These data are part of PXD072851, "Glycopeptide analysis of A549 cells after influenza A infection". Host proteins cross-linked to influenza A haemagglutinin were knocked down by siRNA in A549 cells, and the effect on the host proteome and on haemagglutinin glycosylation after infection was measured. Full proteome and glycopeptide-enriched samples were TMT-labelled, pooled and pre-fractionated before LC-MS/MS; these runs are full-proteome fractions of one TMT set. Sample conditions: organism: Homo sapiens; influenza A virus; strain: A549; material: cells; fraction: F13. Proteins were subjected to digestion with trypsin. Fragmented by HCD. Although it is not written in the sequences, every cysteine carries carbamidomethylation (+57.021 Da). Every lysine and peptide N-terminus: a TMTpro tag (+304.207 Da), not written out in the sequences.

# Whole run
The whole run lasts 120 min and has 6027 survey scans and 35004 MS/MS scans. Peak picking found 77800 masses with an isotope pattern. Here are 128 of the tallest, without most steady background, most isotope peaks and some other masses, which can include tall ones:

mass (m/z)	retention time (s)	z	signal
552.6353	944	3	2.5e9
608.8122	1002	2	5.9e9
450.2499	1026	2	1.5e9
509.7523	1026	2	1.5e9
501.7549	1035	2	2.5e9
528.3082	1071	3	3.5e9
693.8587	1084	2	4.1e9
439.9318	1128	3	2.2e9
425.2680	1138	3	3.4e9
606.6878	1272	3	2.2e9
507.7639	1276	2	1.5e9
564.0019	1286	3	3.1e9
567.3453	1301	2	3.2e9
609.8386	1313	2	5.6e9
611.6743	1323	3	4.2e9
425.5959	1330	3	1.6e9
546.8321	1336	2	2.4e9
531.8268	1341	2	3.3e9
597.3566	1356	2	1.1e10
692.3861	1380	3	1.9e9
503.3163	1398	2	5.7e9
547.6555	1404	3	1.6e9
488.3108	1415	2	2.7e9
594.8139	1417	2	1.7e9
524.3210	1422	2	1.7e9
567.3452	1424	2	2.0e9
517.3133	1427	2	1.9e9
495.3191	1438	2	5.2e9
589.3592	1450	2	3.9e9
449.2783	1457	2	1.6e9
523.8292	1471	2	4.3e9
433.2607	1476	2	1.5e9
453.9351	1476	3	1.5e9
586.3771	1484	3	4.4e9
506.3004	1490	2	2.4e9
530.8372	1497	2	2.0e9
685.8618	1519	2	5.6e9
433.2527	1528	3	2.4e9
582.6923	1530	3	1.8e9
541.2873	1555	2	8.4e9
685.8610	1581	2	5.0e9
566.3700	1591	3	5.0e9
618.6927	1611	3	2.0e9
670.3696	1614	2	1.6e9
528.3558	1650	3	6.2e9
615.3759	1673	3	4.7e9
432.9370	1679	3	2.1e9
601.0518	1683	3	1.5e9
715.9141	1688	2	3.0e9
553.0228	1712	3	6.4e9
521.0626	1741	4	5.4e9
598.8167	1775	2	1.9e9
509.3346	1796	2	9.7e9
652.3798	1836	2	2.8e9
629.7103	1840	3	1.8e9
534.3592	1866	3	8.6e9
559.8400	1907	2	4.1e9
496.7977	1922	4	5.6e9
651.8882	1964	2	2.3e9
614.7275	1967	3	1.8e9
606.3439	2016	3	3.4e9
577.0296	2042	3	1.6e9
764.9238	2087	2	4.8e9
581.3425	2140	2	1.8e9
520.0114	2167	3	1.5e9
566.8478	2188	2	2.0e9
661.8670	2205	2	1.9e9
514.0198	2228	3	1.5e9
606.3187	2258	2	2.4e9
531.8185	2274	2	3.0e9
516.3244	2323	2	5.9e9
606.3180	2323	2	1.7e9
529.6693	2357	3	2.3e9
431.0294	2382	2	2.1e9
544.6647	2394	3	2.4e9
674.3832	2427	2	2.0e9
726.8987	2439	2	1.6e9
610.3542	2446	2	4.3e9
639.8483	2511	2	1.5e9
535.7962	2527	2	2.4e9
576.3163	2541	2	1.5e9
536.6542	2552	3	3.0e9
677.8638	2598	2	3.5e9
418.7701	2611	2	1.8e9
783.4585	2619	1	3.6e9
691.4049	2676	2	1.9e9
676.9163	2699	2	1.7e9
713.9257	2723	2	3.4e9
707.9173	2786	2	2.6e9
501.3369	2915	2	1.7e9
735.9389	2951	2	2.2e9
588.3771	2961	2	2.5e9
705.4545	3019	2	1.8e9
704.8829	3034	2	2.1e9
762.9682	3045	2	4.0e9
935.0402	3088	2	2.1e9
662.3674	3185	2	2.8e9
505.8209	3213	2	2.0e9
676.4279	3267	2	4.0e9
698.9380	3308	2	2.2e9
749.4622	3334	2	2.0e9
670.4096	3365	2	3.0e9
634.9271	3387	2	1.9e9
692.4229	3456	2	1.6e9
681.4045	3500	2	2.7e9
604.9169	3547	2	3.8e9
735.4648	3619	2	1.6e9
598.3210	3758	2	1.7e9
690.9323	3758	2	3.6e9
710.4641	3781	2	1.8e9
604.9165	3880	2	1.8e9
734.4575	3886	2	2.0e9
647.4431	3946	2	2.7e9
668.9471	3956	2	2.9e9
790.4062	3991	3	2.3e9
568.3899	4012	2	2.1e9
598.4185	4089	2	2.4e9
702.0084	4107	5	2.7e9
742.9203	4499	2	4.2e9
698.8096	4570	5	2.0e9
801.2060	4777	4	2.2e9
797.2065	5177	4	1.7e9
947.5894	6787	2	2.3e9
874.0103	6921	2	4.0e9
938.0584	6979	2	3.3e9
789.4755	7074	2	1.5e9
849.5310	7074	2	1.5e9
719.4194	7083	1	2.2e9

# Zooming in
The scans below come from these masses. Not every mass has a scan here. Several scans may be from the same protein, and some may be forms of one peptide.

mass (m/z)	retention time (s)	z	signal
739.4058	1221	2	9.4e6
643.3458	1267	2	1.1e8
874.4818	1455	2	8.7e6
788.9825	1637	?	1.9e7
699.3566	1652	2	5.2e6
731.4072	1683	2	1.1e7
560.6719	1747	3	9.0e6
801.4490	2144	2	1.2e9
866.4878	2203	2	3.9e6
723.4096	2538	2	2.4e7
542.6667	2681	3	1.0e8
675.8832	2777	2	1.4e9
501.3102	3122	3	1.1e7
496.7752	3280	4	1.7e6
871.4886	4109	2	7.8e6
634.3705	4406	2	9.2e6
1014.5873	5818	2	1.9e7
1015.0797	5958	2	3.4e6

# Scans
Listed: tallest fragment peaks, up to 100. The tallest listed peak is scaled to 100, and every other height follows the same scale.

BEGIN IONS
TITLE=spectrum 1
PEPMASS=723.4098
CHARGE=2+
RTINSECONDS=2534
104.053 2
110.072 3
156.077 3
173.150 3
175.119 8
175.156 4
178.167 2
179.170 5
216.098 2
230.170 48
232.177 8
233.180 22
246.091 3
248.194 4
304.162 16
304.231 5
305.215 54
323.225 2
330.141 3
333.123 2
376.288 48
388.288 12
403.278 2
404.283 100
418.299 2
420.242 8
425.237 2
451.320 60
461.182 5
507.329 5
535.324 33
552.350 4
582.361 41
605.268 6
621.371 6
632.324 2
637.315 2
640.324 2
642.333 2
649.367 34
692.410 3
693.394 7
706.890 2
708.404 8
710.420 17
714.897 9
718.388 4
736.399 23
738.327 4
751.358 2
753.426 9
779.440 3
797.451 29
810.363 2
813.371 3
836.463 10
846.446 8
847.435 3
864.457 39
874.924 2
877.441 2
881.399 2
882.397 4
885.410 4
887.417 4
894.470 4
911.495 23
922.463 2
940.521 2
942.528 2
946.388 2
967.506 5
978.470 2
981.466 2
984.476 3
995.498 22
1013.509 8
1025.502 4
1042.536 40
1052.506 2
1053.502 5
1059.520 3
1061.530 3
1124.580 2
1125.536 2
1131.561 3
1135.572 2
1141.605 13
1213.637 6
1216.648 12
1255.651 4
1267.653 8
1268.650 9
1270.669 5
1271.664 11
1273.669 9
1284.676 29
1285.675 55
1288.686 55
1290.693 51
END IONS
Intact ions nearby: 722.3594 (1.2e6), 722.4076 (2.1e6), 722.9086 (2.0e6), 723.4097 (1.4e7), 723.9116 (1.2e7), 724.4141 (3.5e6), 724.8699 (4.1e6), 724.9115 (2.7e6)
Rank 1: VMNSQMK
Confidence in the match: 99%
From: Charged multivesicular body protein 2b (CHMP2B, Q9UQN3)
Peak labels:
104.05 → imm(M)
216.10 → int SQ
246.09 → int MN
305.22 → intact tag
330.14 → int NSQ
333.12 → int MNS
376.29 → a1
404.28 → b1
451.32 → y1
461.18 → int MNSQ
507.33 → a2
535.32 → b2
582.36 → y2
621.37 → a3
649.37 → b3
692.41 → y3-18
693.39 → y3-17
708.40 → a4
710.42 → y3
714.90 → p-17^2
718.39 → b4-18
736.40 → b4
779.44 → y4-18
797.45 → y4
836.46 → a5
846.45 → b5-18
847.44 → b5-17
864.46 → b5
894.47 → y5-17
911.50 → y5
967.51 → a6
978.47 → b6-17
995.50 → b6
1025.50 → y6-17
1042.54 → y6

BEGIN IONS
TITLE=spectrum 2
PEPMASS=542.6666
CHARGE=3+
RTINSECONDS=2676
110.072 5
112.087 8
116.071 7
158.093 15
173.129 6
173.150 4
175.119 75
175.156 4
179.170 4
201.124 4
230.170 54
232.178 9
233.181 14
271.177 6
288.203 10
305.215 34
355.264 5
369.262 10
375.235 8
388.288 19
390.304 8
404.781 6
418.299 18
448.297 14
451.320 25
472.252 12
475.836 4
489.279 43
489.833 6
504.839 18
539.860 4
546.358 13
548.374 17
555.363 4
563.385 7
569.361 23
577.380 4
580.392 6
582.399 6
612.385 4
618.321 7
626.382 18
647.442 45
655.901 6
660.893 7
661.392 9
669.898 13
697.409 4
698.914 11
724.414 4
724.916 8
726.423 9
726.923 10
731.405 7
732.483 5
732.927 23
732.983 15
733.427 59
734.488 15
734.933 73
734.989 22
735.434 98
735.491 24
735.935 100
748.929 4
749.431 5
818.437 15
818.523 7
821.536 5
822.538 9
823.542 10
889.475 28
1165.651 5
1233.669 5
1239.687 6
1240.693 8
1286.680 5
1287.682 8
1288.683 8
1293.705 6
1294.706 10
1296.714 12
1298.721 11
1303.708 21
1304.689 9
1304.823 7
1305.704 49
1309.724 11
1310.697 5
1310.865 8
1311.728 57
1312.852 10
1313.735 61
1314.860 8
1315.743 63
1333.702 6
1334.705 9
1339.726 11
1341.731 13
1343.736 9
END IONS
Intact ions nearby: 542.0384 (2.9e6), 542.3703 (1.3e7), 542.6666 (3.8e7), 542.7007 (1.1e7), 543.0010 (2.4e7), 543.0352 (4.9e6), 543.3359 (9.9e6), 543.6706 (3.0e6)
Rank 1: KASLENSLR
Confidence in the match: 99%
From: Keratin, type I cytoskeletal 18 (KRT18, P05783) (or a close relative)
Peak labels:
112.09 → imm(R-17)
158.09 → y1-17
175.12 → y1
271.18 → y2-17
288.20 → y2
305.22 → intact tag
369.26 → b1^2
375.24 → y3
404.78 → b2^2
448.30 → b3^2
472.25 → y4-17
489.28 → y4
504.84 → b4^2
569.36 → b5^2
618.32 → y5
626.38 → b6^2
660.89 → b7-18^2
661.39 → b7-18^2+i
669.90 → b7^2
731.41 → y6
818.44 → y7
889.48 → y8

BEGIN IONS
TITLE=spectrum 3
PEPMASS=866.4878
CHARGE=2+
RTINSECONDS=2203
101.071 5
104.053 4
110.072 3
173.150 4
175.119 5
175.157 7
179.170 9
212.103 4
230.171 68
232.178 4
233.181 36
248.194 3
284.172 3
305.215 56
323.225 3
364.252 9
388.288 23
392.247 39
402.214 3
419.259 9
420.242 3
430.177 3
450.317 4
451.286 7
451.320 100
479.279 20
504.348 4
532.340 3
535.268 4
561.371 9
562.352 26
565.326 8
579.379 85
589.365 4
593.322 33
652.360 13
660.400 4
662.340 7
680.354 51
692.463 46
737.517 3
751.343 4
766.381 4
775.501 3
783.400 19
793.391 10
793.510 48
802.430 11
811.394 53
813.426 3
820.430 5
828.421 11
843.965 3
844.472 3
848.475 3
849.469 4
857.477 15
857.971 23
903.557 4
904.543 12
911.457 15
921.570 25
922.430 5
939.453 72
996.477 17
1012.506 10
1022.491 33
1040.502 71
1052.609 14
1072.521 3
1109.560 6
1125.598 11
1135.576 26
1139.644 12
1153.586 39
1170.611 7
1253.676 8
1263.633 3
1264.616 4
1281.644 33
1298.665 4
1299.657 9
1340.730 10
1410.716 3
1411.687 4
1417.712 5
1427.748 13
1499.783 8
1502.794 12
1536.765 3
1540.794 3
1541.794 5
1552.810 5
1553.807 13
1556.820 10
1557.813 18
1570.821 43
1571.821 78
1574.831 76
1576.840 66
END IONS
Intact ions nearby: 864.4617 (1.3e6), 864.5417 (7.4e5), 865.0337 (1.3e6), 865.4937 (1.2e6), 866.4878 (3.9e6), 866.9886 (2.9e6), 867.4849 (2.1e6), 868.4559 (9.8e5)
Rank 1: SSNSMQTIQK
Confidence in the match: 90%
From: Keratin, type I cytoskeletal 18 (KRT18, P05783) (or a close relative)
Peak labels:
101.07 → imm(Q)
104.05 → imm(M)
305.22 → intact tag
364.25 → a1
392.25 → b1
451.29 → a2
451.32 → y1
479.28 → b2
561.37 → y2-18
562.35 → y2-17
565.33 → a3
579.38 → y2
593.32 → b3
652.36 → a4
662.34 → b4-18
680.35 → b4
692.46 → y3
775.50 → y4-18
783.40 → a5
793.39 → b5-18
793.51 → y4
811.39 → b5
857.48 → p-18^2
857.97 → p-17^2
903.56 → y5-18
904.54 → y5-17
911.46 → a6
921.57 → y5
922.43 → b6-17
939.45 → b6
1012.51 → a7
1022.49 → b7-18
1040.50 → b7
1052.61 → y6
1135.58 → b8-18
1139.64 → y7
1153.59 → b8
1253.68 → y8
1263.63 → b9-18
1264.62 → b9-17
1281.64 → b9
1340.73 → y9

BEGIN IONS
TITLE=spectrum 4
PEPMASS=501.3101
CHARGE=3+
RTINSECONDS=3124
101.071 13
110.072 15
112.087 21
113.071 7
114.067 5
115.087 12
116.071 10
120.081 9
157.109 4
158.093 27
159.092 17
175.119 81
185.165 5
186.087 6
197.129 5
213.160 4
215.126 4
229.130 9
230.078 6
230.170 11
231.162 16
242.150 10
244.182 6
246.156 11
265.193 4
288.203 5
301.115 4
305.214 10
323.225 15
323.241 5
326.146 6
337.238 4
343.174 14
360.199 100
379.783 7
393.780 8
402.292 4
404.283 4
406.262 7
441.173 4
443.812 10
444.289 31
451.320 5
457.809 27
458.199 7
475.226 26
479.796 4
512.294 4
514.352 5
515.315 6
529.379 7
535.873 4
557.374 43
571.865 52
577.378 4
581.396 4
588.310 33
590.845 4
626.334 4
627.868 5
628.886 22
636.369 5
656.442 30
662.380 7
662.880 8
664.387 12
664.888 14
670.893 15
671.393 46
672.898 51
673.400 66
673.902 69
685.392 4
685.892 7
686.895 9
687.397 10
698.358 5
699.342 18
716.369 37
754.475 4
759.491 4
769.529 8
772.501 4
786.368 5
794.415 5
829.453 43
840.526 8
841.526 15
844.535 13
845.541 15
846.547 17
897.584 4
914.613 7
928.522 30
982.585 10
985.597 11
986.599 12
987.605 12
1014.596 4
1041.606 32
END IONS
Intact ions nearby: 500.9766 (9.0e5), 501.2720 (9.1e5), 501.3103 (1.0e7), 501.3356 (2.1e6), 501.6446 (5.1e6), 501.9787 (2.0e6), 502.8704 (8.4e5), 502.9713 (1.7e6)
Rank 1: RIVLQIDNAR
Confidence in the match: 99%
From: Keratin, type I cytoskeletal 18 (KRT18, P05783) (or a close relative)
Peak labels:
101.07 → imm(Q)
112.09 → imm(R-17)
157.11 → y1-18
158.09 → y1-17
175.12 → y1
185.17 → int IV-28
186.09 → int NA
213.16 → int IV
229.13 → y2-17
230.08 → int DN
231.16 → b1^2
242.15 → int LQ
246.16 → y2
301.12 → int DNA
305.21 → intact tag
337.24 → b3^2
343.17 → y3-17
360.20 → y3
393.78 → b4^2
457.81 → b5^2
458.20 → y4-17
475.23 → y4
514.35 → b6^2
557.37 → b2-17
571.87 → b7^2
588.31 → y5
628.89 → b8^2
656.44 → b3-17
698.36 → y6-18
699.34 → y6-17
716.37 → y6
769.53 → b4-17
829.45 → y7
897.58 → b5-17
914.61 → b5
928.52 → y8
1041.61 → y9

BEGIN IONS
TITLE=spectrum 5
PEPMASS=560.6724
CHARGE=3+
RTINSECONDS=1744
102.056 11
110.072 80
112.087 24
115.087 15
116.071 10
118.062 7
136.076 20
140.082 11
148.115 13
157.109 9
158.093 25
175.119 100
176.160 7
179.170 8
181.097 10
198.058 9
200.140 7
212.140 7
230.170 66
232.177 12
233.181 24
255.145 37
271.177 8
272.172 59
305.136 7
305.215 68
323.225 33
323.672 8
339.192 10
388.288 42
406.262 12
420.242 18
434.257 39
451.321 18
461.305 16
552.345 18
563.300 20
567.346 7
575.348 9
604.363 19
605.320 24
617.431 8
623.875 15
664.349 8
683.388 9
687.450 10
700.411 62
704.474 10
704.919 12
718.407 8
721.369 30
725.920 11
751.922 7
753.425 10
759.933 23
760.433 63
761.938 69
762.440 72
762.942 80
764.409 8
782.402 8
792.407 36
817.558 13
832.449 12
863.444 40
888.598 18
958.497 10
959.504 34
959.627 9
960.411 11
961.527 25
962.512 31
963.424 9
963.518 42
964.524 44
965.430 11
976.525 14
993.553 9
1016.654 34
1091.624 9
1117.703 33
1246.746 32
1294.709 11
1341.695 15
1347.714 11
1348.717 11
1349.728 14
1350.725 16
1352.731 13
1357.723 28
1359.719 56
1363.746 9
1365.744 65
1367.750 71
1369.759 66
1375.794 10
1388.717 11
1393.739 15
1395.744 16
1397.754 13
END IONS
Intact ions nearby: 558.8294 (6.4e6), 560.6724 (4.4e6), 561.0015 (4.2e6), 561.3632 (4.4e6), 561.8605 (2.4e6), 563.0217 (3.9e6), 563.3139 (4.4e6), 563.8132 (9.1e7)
Rank 1: EETGAALKPR
Confidence in the match: 99%
From: Collagen alpha-1(XVIII) chain (COL18A1, P39060)
Peak labels:
102.06 → imm(E)
112.09 → imm(R-17)
157.11 → y1-18
158.09 → y1-17
175.12 → y1
255.15 → y2-17
272.17 → y2
305.22 → intact tag
406.26 → a1
434.26 → b1
563.30 → b2
617.43 → int ALK
623.88 → y9^2
664.35 → b3
687.45 → y3-17
704.47 → y3
704.92 → b8^2
721.37 → b4
764.41 → a5
792.41 → b5
817.56 → y4
863.44 → b6
888.60 → y5
959.63 → y6
976.53 → b7
1016.65 → y7
1117.70 → y8
1246.75 → y9

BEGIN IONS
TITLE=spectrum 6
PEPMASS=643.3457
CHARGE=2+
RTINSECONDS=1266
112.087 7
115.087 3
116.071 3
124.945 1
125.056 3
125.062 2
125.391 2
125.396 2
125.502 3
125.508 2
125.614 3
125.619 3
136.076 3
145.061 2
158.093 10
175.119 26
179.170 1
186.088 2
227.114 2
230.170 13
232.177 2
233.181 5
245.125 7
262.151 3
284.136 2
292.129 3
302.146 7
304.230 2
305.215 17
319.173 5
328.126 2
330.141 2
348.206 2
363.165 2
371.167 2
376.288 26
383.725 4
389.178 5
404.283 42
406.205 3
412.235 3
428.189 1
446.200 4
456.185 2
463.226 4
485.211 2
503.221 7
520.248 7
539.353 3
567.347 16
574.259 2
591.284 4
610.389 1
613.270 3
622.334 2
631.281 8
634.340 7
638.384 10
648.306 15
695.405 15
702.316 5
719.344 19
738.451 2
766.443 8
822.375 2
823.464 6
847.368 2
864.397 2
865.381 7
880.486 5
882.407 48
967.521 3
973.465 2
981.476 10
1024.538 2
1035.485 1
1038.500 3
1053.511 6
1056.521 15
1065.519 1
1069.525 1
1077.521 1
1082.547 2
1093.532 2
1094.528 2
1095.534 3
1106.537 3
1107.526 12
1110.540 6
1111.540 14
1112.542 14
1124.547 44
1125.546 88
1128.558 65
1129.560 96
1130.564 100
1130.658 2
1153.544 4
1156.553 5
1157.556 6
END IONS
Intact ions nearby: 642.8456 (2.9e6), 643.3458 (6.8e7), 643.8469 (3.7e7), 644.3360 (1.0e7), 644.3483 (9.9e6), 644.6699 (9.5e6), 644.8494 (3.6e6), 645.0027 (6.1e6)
Rank 1: VYAGAGGSGSR
Confidence in the match: 99%
From: Keratin, type I cytoskeletal 18 (KRT18, P05783) (or a close relative)
Peak labels:
112.09 → imm(R-17)
136.08 → imm(Y)
158.09 → y1-17
175.12 → y1
186.09 → int GAG
245.13 → y2-17
262.15 → y2
292.13 → int YAG
302.15 → y3-17
305.22 → intact tag
319.17 → y3
363.17 → int YAGA
376.29 → a1
389.18 → y4-17
404.28 → b1
406.21 → y4
446.20 → y5-17
463.23 → y5
503.22 → y6-17
520.25 → y6
539.35 → a2
567.35 → b2
574.26 → y7-17
591.28 → y7
610.39 → a3
631.28 → y8-17
634.34 → p-18^2
638.38 → b3
648.31 → y8
695.41 → b4
702.32 → y9-17
719.34 → y9
738.45 → a5
766.44 → b5
823.46 → b6
864.40 → y10-18
865.38 → y10-17
880.49 → b7
882.41 → y10
967.52 → b8
1024.54 → b9

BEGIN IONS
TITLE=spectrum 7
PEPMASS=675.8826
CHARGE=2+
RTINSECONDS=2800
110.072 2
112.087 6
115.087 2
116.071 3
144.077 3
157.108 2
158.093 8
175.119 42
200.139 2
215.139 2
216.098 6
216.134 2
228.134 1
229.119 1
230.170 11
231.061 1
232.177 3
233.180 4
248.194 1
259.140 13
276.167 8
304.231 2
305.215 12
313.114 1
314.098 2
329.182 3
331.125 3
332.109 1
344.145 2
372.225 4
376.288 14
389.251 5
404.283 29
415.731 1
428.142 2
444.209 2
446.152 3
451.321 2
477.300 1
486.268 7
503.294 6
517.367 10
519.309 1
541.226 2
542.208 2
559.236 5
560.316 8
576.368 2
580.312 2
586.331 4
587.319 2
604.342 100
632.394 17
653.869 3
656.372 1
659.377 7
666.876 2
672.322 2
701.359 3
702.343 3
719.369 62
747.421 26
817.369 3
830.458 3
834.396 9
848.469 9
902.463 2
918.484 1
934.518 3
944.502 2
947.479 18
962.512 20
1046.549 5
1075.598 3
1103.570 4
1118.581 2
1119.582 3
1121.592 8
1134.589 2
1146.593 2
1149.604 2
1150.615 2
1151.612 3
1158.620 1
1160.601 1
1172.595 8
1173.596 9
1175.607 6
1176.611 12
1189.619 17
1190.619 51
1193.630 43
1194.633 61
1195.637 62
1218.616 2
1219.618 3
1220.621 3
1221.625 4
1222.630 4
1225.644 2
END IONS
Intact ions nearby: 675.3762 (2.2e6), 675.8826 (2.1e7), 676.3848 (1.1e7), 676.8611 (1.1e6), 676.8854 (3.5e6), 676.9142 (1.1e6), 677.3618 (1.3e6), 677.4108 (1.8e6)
Rank 1: VIDDTNITR
Confidence in the match: 99%
From: Keratin, type I cytoskeletal 18 (KRT18, P05783) (or a close relative)
Peak labels:
112.09 → imm(R-17)
157.11 → y1-18
158.09 → y1-17
175.12 → y1
200.14 → int NI-28
215.14 → int IT
216.10 → int TN
228.13 → int NI
229.12 → int ID
231.06 → int DD
259.14 → y2-17
276.17 → y2
305.22 → intact tag
313.11 → int DTN-18
314.10 → int DDT-18
329.18 → int TNI
331.13 → int DTN
332.11 → int DDT
344.15 → int IDD
372.23 → y3-17
376.29 → a1
389.25 → y3
404.28 → b1
444.21 → int DTNI
446.15 → int DDTN
486.27 → y4-17
503.29 → y4
517.37 → b2
586.33 → y5-18
587.32 → y5-17
604.34 → y5
632.39 → b3
666.88 → p-18^2
701.36 → y6-18
702.34 → y6-17
719.37 → y6
747.42 → b4
817.37 → y7-17
830.46 → b5-18
834.40 → y7
848.47 → b5
934.52 → a6
944.50 → b6-18
947.48 → y8
962.51 → b6
1075.60 → b7

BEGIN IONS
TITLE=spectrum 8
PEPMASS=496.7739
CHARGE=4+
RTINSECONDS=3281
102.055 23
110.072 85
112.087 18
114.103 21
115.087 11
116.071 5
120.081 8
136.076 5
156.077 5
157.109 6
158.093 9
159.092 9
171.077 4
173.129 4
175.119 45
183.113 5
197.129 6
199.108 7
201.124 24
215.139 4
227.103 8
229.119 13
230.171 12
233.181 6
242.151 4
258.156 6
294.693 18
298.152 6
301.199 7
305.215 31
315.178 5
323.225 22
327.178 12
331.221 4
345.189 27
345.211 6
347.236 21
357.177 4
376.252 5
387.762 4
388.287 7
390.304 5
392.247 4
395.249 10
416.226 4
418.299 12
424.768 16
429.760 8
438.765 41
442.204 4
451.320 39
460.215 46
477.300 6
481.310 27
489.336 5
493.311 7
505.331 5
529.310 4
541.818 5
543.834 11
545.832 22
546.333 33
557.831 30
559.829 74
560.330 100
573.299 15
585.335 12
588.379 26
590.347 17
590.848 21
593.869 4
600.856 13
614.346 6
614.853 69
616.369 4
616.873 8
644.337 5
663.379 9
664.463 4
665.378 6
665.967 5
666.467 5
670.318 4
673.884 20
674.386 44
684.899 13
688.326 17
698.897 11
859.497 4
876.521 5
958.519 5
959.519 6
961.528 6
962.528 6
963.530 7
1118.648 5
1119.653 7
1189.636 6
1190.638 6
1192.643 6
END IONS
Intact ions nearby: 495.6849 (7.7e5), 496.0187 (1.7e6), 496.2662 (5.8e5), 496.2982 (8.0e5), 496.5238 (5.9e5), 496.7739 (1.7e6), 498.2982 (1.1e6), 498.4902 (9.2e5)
Rank 1: RTVQSLEIDLDSM[Oxidation]R at M+1
Confidence in the match: 90%
From: Keratin, type I cytoskeletal 18 (KRT18, P05783) (or a close relative)
Peak labels:
102.06 → imm(E)
112.09 → imm(R-17)
157.11 → y1-18
158.09 → y1-17
175.12 → y1
258.16 → y2-64
305.22 → intact tag
331.22 → b3^2
345.19 → y3-64
395.25 → b4^2
429.76 → b5-18^2
438.77 → b5^2
460.22 → y4-64
559.83 → b7^2
560.33 → b7^2+i
573.30 → y5-64
616.37 → b8^2
616.87 → b8^2+i
665.38 → b9-17^2
673.88 → b9^2
674.39 → b9^2+i
688.33 → y6-64
859.50 → b5-17
876.52 → b5
1118.65 → b7
1119.65 → b7+i

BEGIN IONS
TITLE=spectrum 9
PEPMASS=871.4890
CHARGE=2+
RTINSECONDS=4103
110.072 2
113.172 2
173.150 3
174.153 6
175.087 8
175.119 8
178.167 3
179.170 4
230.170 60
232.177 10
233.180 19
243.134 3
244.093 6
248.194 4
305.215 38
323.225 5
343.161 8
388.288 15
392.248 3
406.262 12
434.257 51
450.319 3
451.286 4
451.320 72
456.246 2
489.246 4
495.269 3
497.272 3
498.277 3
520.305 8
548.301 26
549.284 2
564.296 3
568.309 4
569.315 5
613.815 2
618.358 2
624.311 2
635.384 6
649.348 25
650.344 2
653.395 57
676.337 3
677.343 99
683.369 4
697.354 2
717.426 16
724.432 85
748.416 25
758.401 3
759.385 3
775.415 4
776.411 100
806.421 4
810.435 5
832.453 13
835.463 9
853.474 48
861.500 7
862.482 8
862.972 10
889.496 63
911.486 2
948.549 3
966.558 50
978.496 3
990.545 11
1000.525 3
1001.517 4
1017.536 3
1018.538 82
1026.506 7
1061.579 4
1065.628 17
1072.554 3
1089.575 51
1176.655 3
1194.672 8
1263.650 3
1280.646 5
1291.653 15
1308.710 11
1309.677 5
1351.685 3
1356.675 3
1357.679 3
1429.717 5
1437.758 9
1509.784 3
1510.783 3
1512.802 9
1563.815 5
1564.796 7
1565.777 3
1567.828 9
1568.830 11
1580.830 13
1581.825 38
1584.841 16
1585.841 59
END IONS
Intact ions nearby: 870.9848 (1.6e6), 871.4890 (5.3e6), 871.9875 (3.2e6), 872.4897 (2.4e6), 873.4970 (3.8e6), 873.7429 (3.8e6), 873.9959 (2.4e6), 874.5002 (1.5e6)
Rank 1: no confident match

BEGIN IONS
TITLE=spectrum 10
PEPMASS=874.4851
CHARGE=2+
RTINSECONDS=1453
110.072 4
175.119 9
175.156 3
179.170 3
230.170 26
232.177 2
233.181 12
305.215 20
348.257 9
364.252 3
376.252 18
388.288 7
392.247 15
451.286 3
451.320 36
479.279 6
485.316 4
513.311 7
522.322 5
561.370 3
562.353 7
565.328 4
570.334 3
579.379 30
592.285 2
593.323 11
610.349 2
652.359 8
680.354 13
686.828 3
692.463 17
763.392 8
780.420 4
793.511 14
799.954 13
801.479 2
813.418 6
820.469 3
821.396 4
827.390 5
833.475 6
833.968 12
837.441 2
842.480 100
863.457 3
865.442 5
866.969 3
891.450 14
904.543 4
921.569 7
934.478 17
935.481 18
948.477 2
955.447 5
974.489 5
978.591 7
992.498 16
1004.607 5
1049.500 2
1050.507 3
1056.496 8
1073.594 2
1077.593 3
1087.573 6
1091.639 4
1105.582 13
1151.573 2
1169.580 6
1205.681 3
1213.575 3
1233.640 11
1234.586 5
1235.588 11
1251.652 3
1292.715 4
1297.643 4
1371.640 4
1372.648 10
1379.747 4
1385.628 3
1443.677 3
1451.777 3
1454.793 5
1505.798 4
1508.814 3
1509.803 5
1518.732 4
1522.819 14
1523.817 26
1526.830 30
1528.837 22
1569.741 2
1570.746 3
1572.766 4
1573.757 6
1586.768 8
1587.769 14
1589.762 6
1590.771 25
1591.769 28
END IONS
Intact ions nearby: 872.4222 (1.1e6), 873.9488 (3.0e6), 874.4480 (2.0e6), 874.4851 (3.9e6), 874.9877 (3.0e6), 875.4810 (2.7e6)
Compared with scan 3, the neutral mass is about 15.99 Da heavier. Shared peaks include scan 3's b2, b3, b4, y1, y2, y3, y4 and y5. Moved by the same mass: that scan's b5 to 827.39, b6 to 955.45, b7 to 1056.50, b8 to 1169.58, b9 to 1297.64.
Rank 1: SSNSM[Oxidation]QTIQK
Confidence in the match: 90%
From: Keratin, type I cytoskeletal 18 (KRT18, P05783) (or a close relative)
Peak labels:
305.22 → intact tag
364.25 → a1
392.25 → b1
451.29 → a2
451.32 → y1
479.28 → b2
561.37 → y2-18
562.35 → y2-17
565.33 → a3
579.38 → y2
593.32 → b3
652.36 → a4
680.35 → b4
692.46 → y3
763.39 → b5-64
793.51 → y4
827.39 → b5
842.48 → p-64^2
891.45 → b6-64
904.54 → y5-17
921.57 → y5
955.45 → b6
992.50 → b7-64
1004.61 → y6-64
1056.50 → b7
1091.64 → y7-64
1105.58 → b8-64
1151.57 → b8-18
1169.58 → b8
1205.68 → y8-64
1233.64 → b9-64
1292.72 → y9-64
1297.64 → b9

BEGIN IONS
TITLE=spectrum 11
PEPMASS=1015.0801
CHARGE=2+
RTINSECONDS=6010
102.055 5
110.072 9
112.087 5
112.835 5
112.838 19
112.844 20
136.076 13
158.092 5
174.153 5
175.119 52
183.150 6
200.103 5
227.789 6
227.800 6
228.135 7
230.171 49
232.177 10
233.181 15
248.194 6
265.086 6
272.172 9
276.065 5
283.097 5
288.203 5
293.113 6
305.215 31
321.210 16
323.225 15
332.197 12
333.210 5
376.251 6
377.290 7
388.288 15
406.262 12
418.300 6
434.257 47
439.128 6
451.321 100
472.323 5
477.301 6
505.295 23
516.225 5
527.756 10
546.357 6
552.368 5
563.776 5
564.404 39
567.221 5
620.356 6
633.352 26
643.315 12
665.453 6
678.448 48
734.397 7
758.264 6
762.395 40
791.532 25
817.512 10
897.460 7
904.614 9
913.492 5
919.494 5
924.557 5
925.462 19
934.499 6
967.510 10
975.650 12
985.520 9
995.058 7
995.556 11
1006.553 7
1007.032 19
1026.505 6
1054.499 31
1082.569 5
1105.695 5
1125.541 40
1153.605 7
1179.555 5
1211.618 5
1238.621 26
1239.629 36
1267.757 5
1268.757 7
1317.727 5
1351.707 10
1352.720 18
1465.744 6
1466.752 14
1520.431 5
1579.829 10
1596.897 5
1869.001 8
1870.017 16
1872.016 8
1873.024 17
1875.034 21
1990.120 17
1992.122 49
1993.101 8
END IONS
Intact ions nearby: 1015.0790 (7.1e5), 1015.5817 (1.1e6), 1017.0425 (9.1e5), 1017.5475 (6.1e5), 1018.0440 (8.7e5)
Rank 1: Q[Deamidated]AQEYEALLNIK
Confidence in the match: 99%
From: Keratin, type I cytoskeletal 18 (KRT18, P05783) (or a close relative)
Peak labels:
102.06 → imm(E)
136.08 → imm(Y)
305.22 → intact tag
406.26 → a1
434.26 → b1
451.32 → y1
477.30 → a2
505.30 → b2
564.40 → y2
633.35 → b3
678.45 → y3
734.40 → a4
762.40 → b4
791.53 → y4
897.46 → a5
904.61 → y5
925.46 → b5
975.65 → y6
1026.51 → a6
1054.50 → b6
1125.54 → b7
1238.62 → b8
1239.63 → b8+i
1267.76 → y8
1268.76 → y8+i
1351.71 → b9
1465.74 → b10

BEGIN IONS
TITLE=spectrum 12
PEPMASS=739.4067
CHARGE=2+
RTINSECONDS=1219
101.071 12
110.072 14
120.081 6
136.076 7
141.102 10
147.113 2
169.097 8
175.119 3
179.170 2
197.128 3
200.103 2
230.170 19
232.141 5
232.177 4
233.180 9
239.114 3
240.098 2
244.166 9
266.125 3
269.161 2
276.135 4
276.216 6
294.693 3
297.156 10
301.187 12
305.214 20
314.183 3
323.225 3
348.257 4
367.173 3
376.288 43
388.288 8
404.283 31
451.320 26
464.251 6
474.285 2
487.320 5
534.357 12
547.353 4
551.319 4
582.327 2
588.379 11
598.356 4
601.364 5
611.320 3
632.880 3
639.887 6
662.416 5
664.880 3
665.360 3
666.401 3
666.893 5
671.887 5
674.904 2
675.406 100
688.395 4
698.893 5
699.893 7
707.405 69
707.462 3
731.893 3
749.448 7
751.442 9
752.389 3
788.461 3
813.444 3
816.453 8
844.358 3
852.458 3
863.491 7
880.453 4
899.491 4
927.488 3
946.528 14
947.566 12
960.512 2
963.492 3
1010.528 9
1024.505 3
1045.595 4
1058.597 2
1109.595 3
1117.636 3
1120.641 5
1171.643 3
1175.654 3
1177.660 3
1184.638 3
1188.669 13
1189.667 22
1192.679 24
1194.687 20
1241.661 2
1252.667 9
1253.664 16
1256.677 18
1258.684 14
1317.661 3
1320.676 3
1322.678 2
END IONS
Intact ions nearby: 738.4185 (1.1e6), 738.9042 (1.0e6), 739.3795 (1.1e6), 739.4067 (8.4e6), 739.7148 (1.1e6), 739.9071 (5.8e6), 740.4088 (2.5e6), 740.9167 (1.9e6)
Rank 1: VM[Oxidation]NSQM[Oxidation]K
Confidence in the match: 99%
From: Charged multivesicular body protein 2b (CHMP2B, Q9UQN3)
Peak labels:
101.07 → imm(Q)
305.21 → intact tag
376.29 → a1
404.28 → b1
451.32 → y1
464.25 → y5^2
487.32 → b2-64
534.36 → y2-64
551.32 → b2
598.36 → y2
601.36 → b3-64
662.42 → y3-64
665.36 → b3
688.40 → b4-64
707.41 → p-64^2
749.45 → y4-64
752.39 → b4
813.44 → y4
816.45 → b5-64
852.46 → a5
863.49 → y5-64
880.45 → b5
927.49 → y5
963.49 → b6-64
1010.53 → y6-64

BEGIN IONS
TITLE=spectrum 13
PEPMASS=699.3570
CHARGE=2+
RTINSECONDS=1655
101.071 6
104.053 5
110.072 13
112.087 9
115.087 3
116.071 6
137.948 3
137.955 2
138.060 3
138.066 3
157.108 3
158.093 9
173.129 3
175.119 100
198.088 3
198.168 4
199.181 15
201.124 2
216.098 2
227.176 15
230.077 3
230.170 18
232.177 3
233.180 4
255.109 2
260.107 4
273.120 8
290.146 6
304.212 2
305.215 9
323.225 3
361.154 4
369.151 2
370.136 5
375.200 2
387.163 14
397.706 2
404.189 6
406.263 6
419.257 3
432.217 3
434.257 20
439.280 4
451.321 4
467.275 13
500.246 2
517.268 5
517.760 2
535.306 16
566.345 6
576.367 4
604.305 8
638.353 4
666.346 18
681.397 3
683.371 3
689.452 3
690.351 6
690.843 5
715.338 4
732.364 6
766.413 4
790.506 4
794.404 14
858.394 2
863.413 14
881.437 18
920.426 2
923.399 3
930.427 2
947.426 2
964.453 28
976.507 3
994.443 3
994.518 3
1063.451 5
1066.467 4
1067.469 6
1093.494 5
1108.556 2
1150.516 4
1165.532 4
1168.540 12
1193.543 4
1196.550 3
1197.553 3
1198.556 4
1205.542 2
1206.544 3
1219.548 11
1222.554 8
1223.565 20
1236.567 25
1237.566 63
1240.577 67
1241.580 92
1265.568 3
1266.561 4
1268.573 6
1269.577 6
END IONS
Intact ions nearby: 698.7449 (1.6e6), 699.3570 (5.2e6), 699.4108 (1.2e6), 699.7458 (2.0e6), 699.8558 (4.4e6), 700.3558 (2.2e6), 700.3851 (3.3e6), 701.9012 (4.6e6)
Rank 1: ETMQSLNDR
Confidence in the match: 99%
From: Keratin, type I cytoskeletal 18 (KRT18, P05783) (or a close relative)
Peak labels:
101.07 → imm(Q)
104.05 → imm(M)
112.09 → imm(R-17)
157.11 → y1-18
158.09 → y1-17
175.12 → y1
273.12 → y2-17
290.15 → y2
305.22 → intact tag
361.15 → int TMQ
387.16 → y3-17
404.19 → y3
406.26 → a1
434.26 → b1
500.25 → y4-17
517.27 → y4
535.31 → b2
604.31 → y5
638.35 → a3
666.35 → b3
690.35 → p-18^2
690.84 → p-17^2
715.34 → y6-17
732.36 → y6
766.41 → a4
794.40 → b4
881.44 → b5
947.43 → y8-17
964.45 → y8
976.51 → b6-18
994.52 → b6
1108.56 → b7

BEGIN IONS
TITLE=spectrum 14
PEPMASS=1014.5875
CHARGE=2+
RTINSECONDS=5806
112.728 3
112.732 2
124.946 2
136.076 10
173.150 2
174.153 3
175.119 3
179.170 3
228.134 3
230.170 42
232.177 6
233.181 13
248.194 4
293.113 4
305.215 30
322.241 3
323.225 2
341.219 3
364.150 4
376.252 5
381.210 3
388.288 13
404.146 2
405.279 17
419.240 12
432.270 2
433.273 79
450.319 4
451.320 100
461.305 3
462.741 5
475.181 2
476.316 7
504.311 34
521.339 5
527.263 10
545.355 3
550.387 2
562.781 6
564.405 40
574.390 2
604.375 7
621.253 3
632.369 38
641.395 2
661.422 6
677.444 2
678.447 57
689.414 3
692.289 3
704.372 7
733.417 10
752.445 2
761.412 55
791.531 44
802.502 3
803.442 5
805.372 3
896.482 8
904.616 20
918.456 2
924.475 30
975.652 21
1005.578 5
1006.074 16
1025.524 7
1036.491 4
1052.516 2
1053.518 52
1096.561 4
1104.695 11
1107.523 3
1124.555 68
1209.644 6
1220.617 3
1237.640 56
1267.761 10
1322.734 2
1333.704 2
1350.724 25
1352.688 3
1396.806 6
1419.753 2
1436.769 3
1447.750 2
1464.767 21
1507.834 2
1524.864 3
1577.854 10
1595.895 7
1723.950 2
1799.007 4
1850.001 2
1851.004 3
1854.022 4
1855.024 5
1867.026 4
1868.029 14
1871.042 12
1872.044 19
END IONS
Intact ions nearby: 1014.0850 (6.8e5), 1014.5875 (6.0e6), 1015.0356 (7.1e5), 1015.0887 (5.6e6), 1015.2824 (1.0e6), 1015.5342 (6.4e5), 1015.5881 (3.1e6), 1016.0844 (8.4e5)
Against scan 11, the neutral mass is about 0.99 Da lighter. Recurring here: that scan's y1, y2, y3, y4, y5, y6 and y8. Moved by the same mass: scan 11's b1 to 433.27, b2 to 504.31, b3 to 632.37, b4 to 761.41, b5 to 924.48.
Rank 1: QAQEYEALLNIK
Confidence in the match: 99%
From: Keratin, type I cytoskeletal 18 (KRT18, P05783) (or a close relative)
Peak labels:
136.08 → imm(Y)
228.13 → int LN
293.11 → int EY
305.22 → intact tag
341.22 → int LLN
364.15 → int YEA
405.28 → a1
433.27 → b1
451.32 → y1
476.32 → a2
504.31 → b2
564.41 → y2
604.38 → a3
632.37 → b3
661.42 → y3-17
678.45 → y3
733.42 → a4
761.41 → b4
791.53 → y4
896.48 → a5
904.62 → y5
924.48 → b5
975.65 → y6
1005.58 → p-18^2
1006.07 → p-17^2
1025.52 → a6
1036.49 → b6-17
1053.52 → b6
1096.56 → a7
1104.70 → y7
1107.52 → b7-17
1124.56 → b7
1209.64 → a8
1220.62 → b8-17
1237.64 → b8
1267.76 → y8
1322.73 → a9
1333.70 → b9-17
1350.72 → b9
1396.81 → y9
1436.77 → a10
1447.75 → b10-17
1464.77 → b10
1507.83 → y10-17
1524.86 → y10
1577.85 → b11
1595.90 → y11

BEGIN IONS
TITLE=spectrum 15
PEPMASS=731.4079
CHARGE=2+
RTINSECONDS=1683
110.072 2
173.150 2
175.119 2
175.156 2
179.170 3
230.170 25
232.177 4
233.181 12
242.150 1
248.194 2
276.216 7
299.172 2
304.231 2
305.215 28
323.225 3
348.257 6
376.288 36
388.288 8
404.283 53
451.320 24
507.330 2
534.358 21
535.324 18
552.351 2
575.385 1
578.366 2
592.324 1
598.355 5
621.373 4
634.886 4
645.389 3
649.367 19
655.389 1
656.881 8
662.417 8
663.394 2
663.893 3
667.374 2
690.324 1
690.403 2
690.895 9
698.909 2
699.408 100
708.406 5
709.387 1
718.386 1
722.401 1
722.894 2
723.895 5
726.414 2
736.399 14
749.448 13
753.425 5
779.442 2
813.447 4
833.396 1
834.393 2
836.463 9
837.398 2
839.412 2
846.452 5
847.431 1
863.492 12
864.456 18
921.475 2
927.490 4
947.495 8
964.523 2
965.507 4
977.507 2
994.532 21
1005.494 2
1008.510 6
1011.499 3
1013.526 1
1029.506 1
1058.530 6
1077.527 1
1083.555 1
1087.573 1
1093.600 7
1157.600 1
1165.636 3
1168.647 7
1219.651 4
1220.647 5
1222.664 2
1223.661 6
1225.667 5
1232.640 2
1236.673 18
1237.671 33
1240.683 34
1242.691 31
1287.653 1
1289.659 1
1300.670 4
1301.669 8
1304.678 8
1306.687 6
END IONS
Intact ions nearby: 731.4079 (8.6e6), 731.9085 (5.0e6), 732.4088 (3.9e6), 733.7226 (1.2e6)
Against scan 12, this peptide measures about 16.00 Da lighter. Shared peaks include that scan's b1, y1, y2, y4 and y5. Moved by the same mass: that scan's b2 to 535.32, b3 to 649.37, b4 to 736.40, b5 to 864.46.
Rank 1: VMNSQM[Oxidation]K
Confidence in the match: 99%
From: Charged multivesicular body protein 2b (CHMP2B, Q9UQN3)
Peak labels:
305.22 → intact tag
376.29 → a1
404.28 → b1
451.32 → y1
507.33 → a2
534.36 → y2-64
535.32 → b2
598.36 → y2
621.37 → a3
649.37 → b3
662.42 → y3-64
699.41 → p-64^2
708.41 → y3-18
709.39 → y3-17
718.39 → b4-18
722.40 → p-18^2
722.89 → p-17^2
726.41 → y3
736.40 → b4
749.45 → y4-64
813.45 → y4
836.46 → a5
846.45 → b5-18
847.43 → b5-17
863.49 → y5-64
864.46 → b5
927.49 → y5
947.50 → b6-64
994.53 → y6-64
1011.50 → b6
1058.53 → y6

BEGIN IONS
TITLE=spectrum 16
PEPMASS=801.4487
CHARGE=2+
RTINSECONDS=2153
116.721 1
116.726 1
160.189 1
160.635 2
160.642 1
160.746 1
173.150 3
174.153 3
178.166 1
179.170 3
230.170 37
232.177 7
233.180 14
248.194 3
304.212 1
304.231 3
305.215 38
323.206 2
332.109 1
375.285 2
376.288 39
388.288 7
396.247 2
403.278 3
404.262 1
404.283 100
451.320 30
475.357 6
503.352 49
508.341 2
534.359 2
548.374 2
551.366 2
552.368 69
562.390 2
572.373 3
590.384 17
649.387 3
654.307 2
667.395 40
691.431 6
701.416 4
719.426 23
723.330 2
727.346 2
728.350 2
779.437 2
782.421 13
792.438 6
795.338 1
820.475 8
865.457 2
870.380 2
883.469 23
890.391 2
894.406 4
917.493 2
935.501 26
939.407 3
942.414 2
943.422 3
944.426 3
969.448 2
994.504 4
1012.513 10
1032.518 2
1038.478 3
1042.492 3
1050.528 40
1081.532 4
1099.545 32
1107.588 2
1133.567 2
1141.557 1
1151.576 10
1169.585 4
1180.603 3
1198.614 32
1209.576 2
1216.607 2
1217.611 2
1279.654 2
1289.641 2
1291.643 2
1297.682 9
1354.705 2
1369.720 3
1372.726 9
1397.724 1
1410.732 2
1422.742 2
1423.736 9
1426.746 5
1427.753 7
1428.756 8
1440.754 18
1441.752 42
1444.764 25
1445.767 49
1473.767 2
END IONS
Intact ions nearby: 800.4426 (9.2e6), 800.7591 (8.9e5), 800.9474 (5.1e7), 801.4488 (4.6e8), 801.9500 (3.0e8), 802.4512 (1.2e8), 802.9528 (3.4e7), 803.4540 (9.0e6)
Rank 1: VVSETN[Deamidated]DTK
Confidence in the match: 99%
From: Keratin, type I cytoskeletal 18 (KRT18, P05783) (or a close relative)
Peak labels:
305.22 → intact tag
332.11 → int TN[Deamidated]D
376.29 → a1
404.28 → b1
451.32 → y1
475.36 → a2
503.35 → b2
534.36 → y2-18
552.37 → y2
562.39 → a3
572.37 → b3-18
590.38 → b3
649.39 → y3-18
667.40 → y3
691.43 → a4
701.42 → b4-18
719.43 → b4
782.42 → y4
792.44 → p-18^2
820.48 → b5
865.46 → y5-18
883.47 → y5
917.49 → b6-18
935.50 → b6
994.50 → y6-18
1012.51 → y6
1032.52 → b7-18
1050.53 → b7
1081.53 → y7-18
1099.55 → y7
1133.57 → b8-18
1151.58 → b8
1180.60 → y8-18
1198.61 → y8

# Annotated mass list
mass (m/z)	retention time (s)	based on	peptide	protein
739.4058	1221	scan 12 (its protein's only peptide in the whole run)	VM[Oxidation]NSQM[Oxidation]K	CHMP2B (rests on one peptide)
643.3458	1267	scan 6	VYAGAGGSGSR	KRT18 (or a close relative)
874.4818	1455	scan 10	SSNSM[Oxidation]QTIQK	KRT18 (or a close relative)
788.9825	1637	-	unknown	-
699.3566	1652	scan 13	ETMQSLNDR	KRT18 (or a close relative)
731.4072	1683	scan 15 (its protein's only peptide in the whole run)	VMNSQM[Oxidation]K	CHMP2B (rests on one peptide)
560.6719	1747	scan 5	EETGAALKPR	COL18A1
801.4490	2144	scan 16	VVSETN[Deamidated]DTK	KRT18 (or a close relative)
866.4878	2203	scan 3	SSNSMQTIQK	KRT18 (or a close relative)
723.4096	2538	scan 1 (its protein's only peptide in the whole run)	VMNSQMK	CHMP2B (rests on one peptide)
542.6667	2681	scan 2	KASLENSLR	KRT18 (or a close relative)
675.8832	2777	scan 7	VIDDTNITR	KRT18 (or a close relative)
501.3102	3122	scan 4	RIVLQIDNAR	KRT18 (or a close relative)
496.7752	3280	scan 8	RTVQSLEIDLDSM[Oxidation]R at M+1	KRT18 (or a close relative)
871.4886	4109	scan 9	unknown	-
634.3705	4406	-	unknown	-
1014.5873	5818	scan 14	QAQEYEALLNIK	KRT18 (or a close relative)
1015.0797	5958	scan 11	Q[Deamidated]AQEYEALLNIK	KRT18 (or a close relative)

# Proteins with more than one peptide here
- Scans 2, 3, 4, 6, 7, 8, 10, 11, 13, 14 and 16: 9 peptides of Keratin, type I cytoskeletal 18 (KRT18, P05783). These scans cover residues 35-45, 82-90, 149-158, 188-196, 301-314, 317-325, 359-370, 398-407 and 418-426 of its 430 residues. 2 of the peptides could also come from a close relative.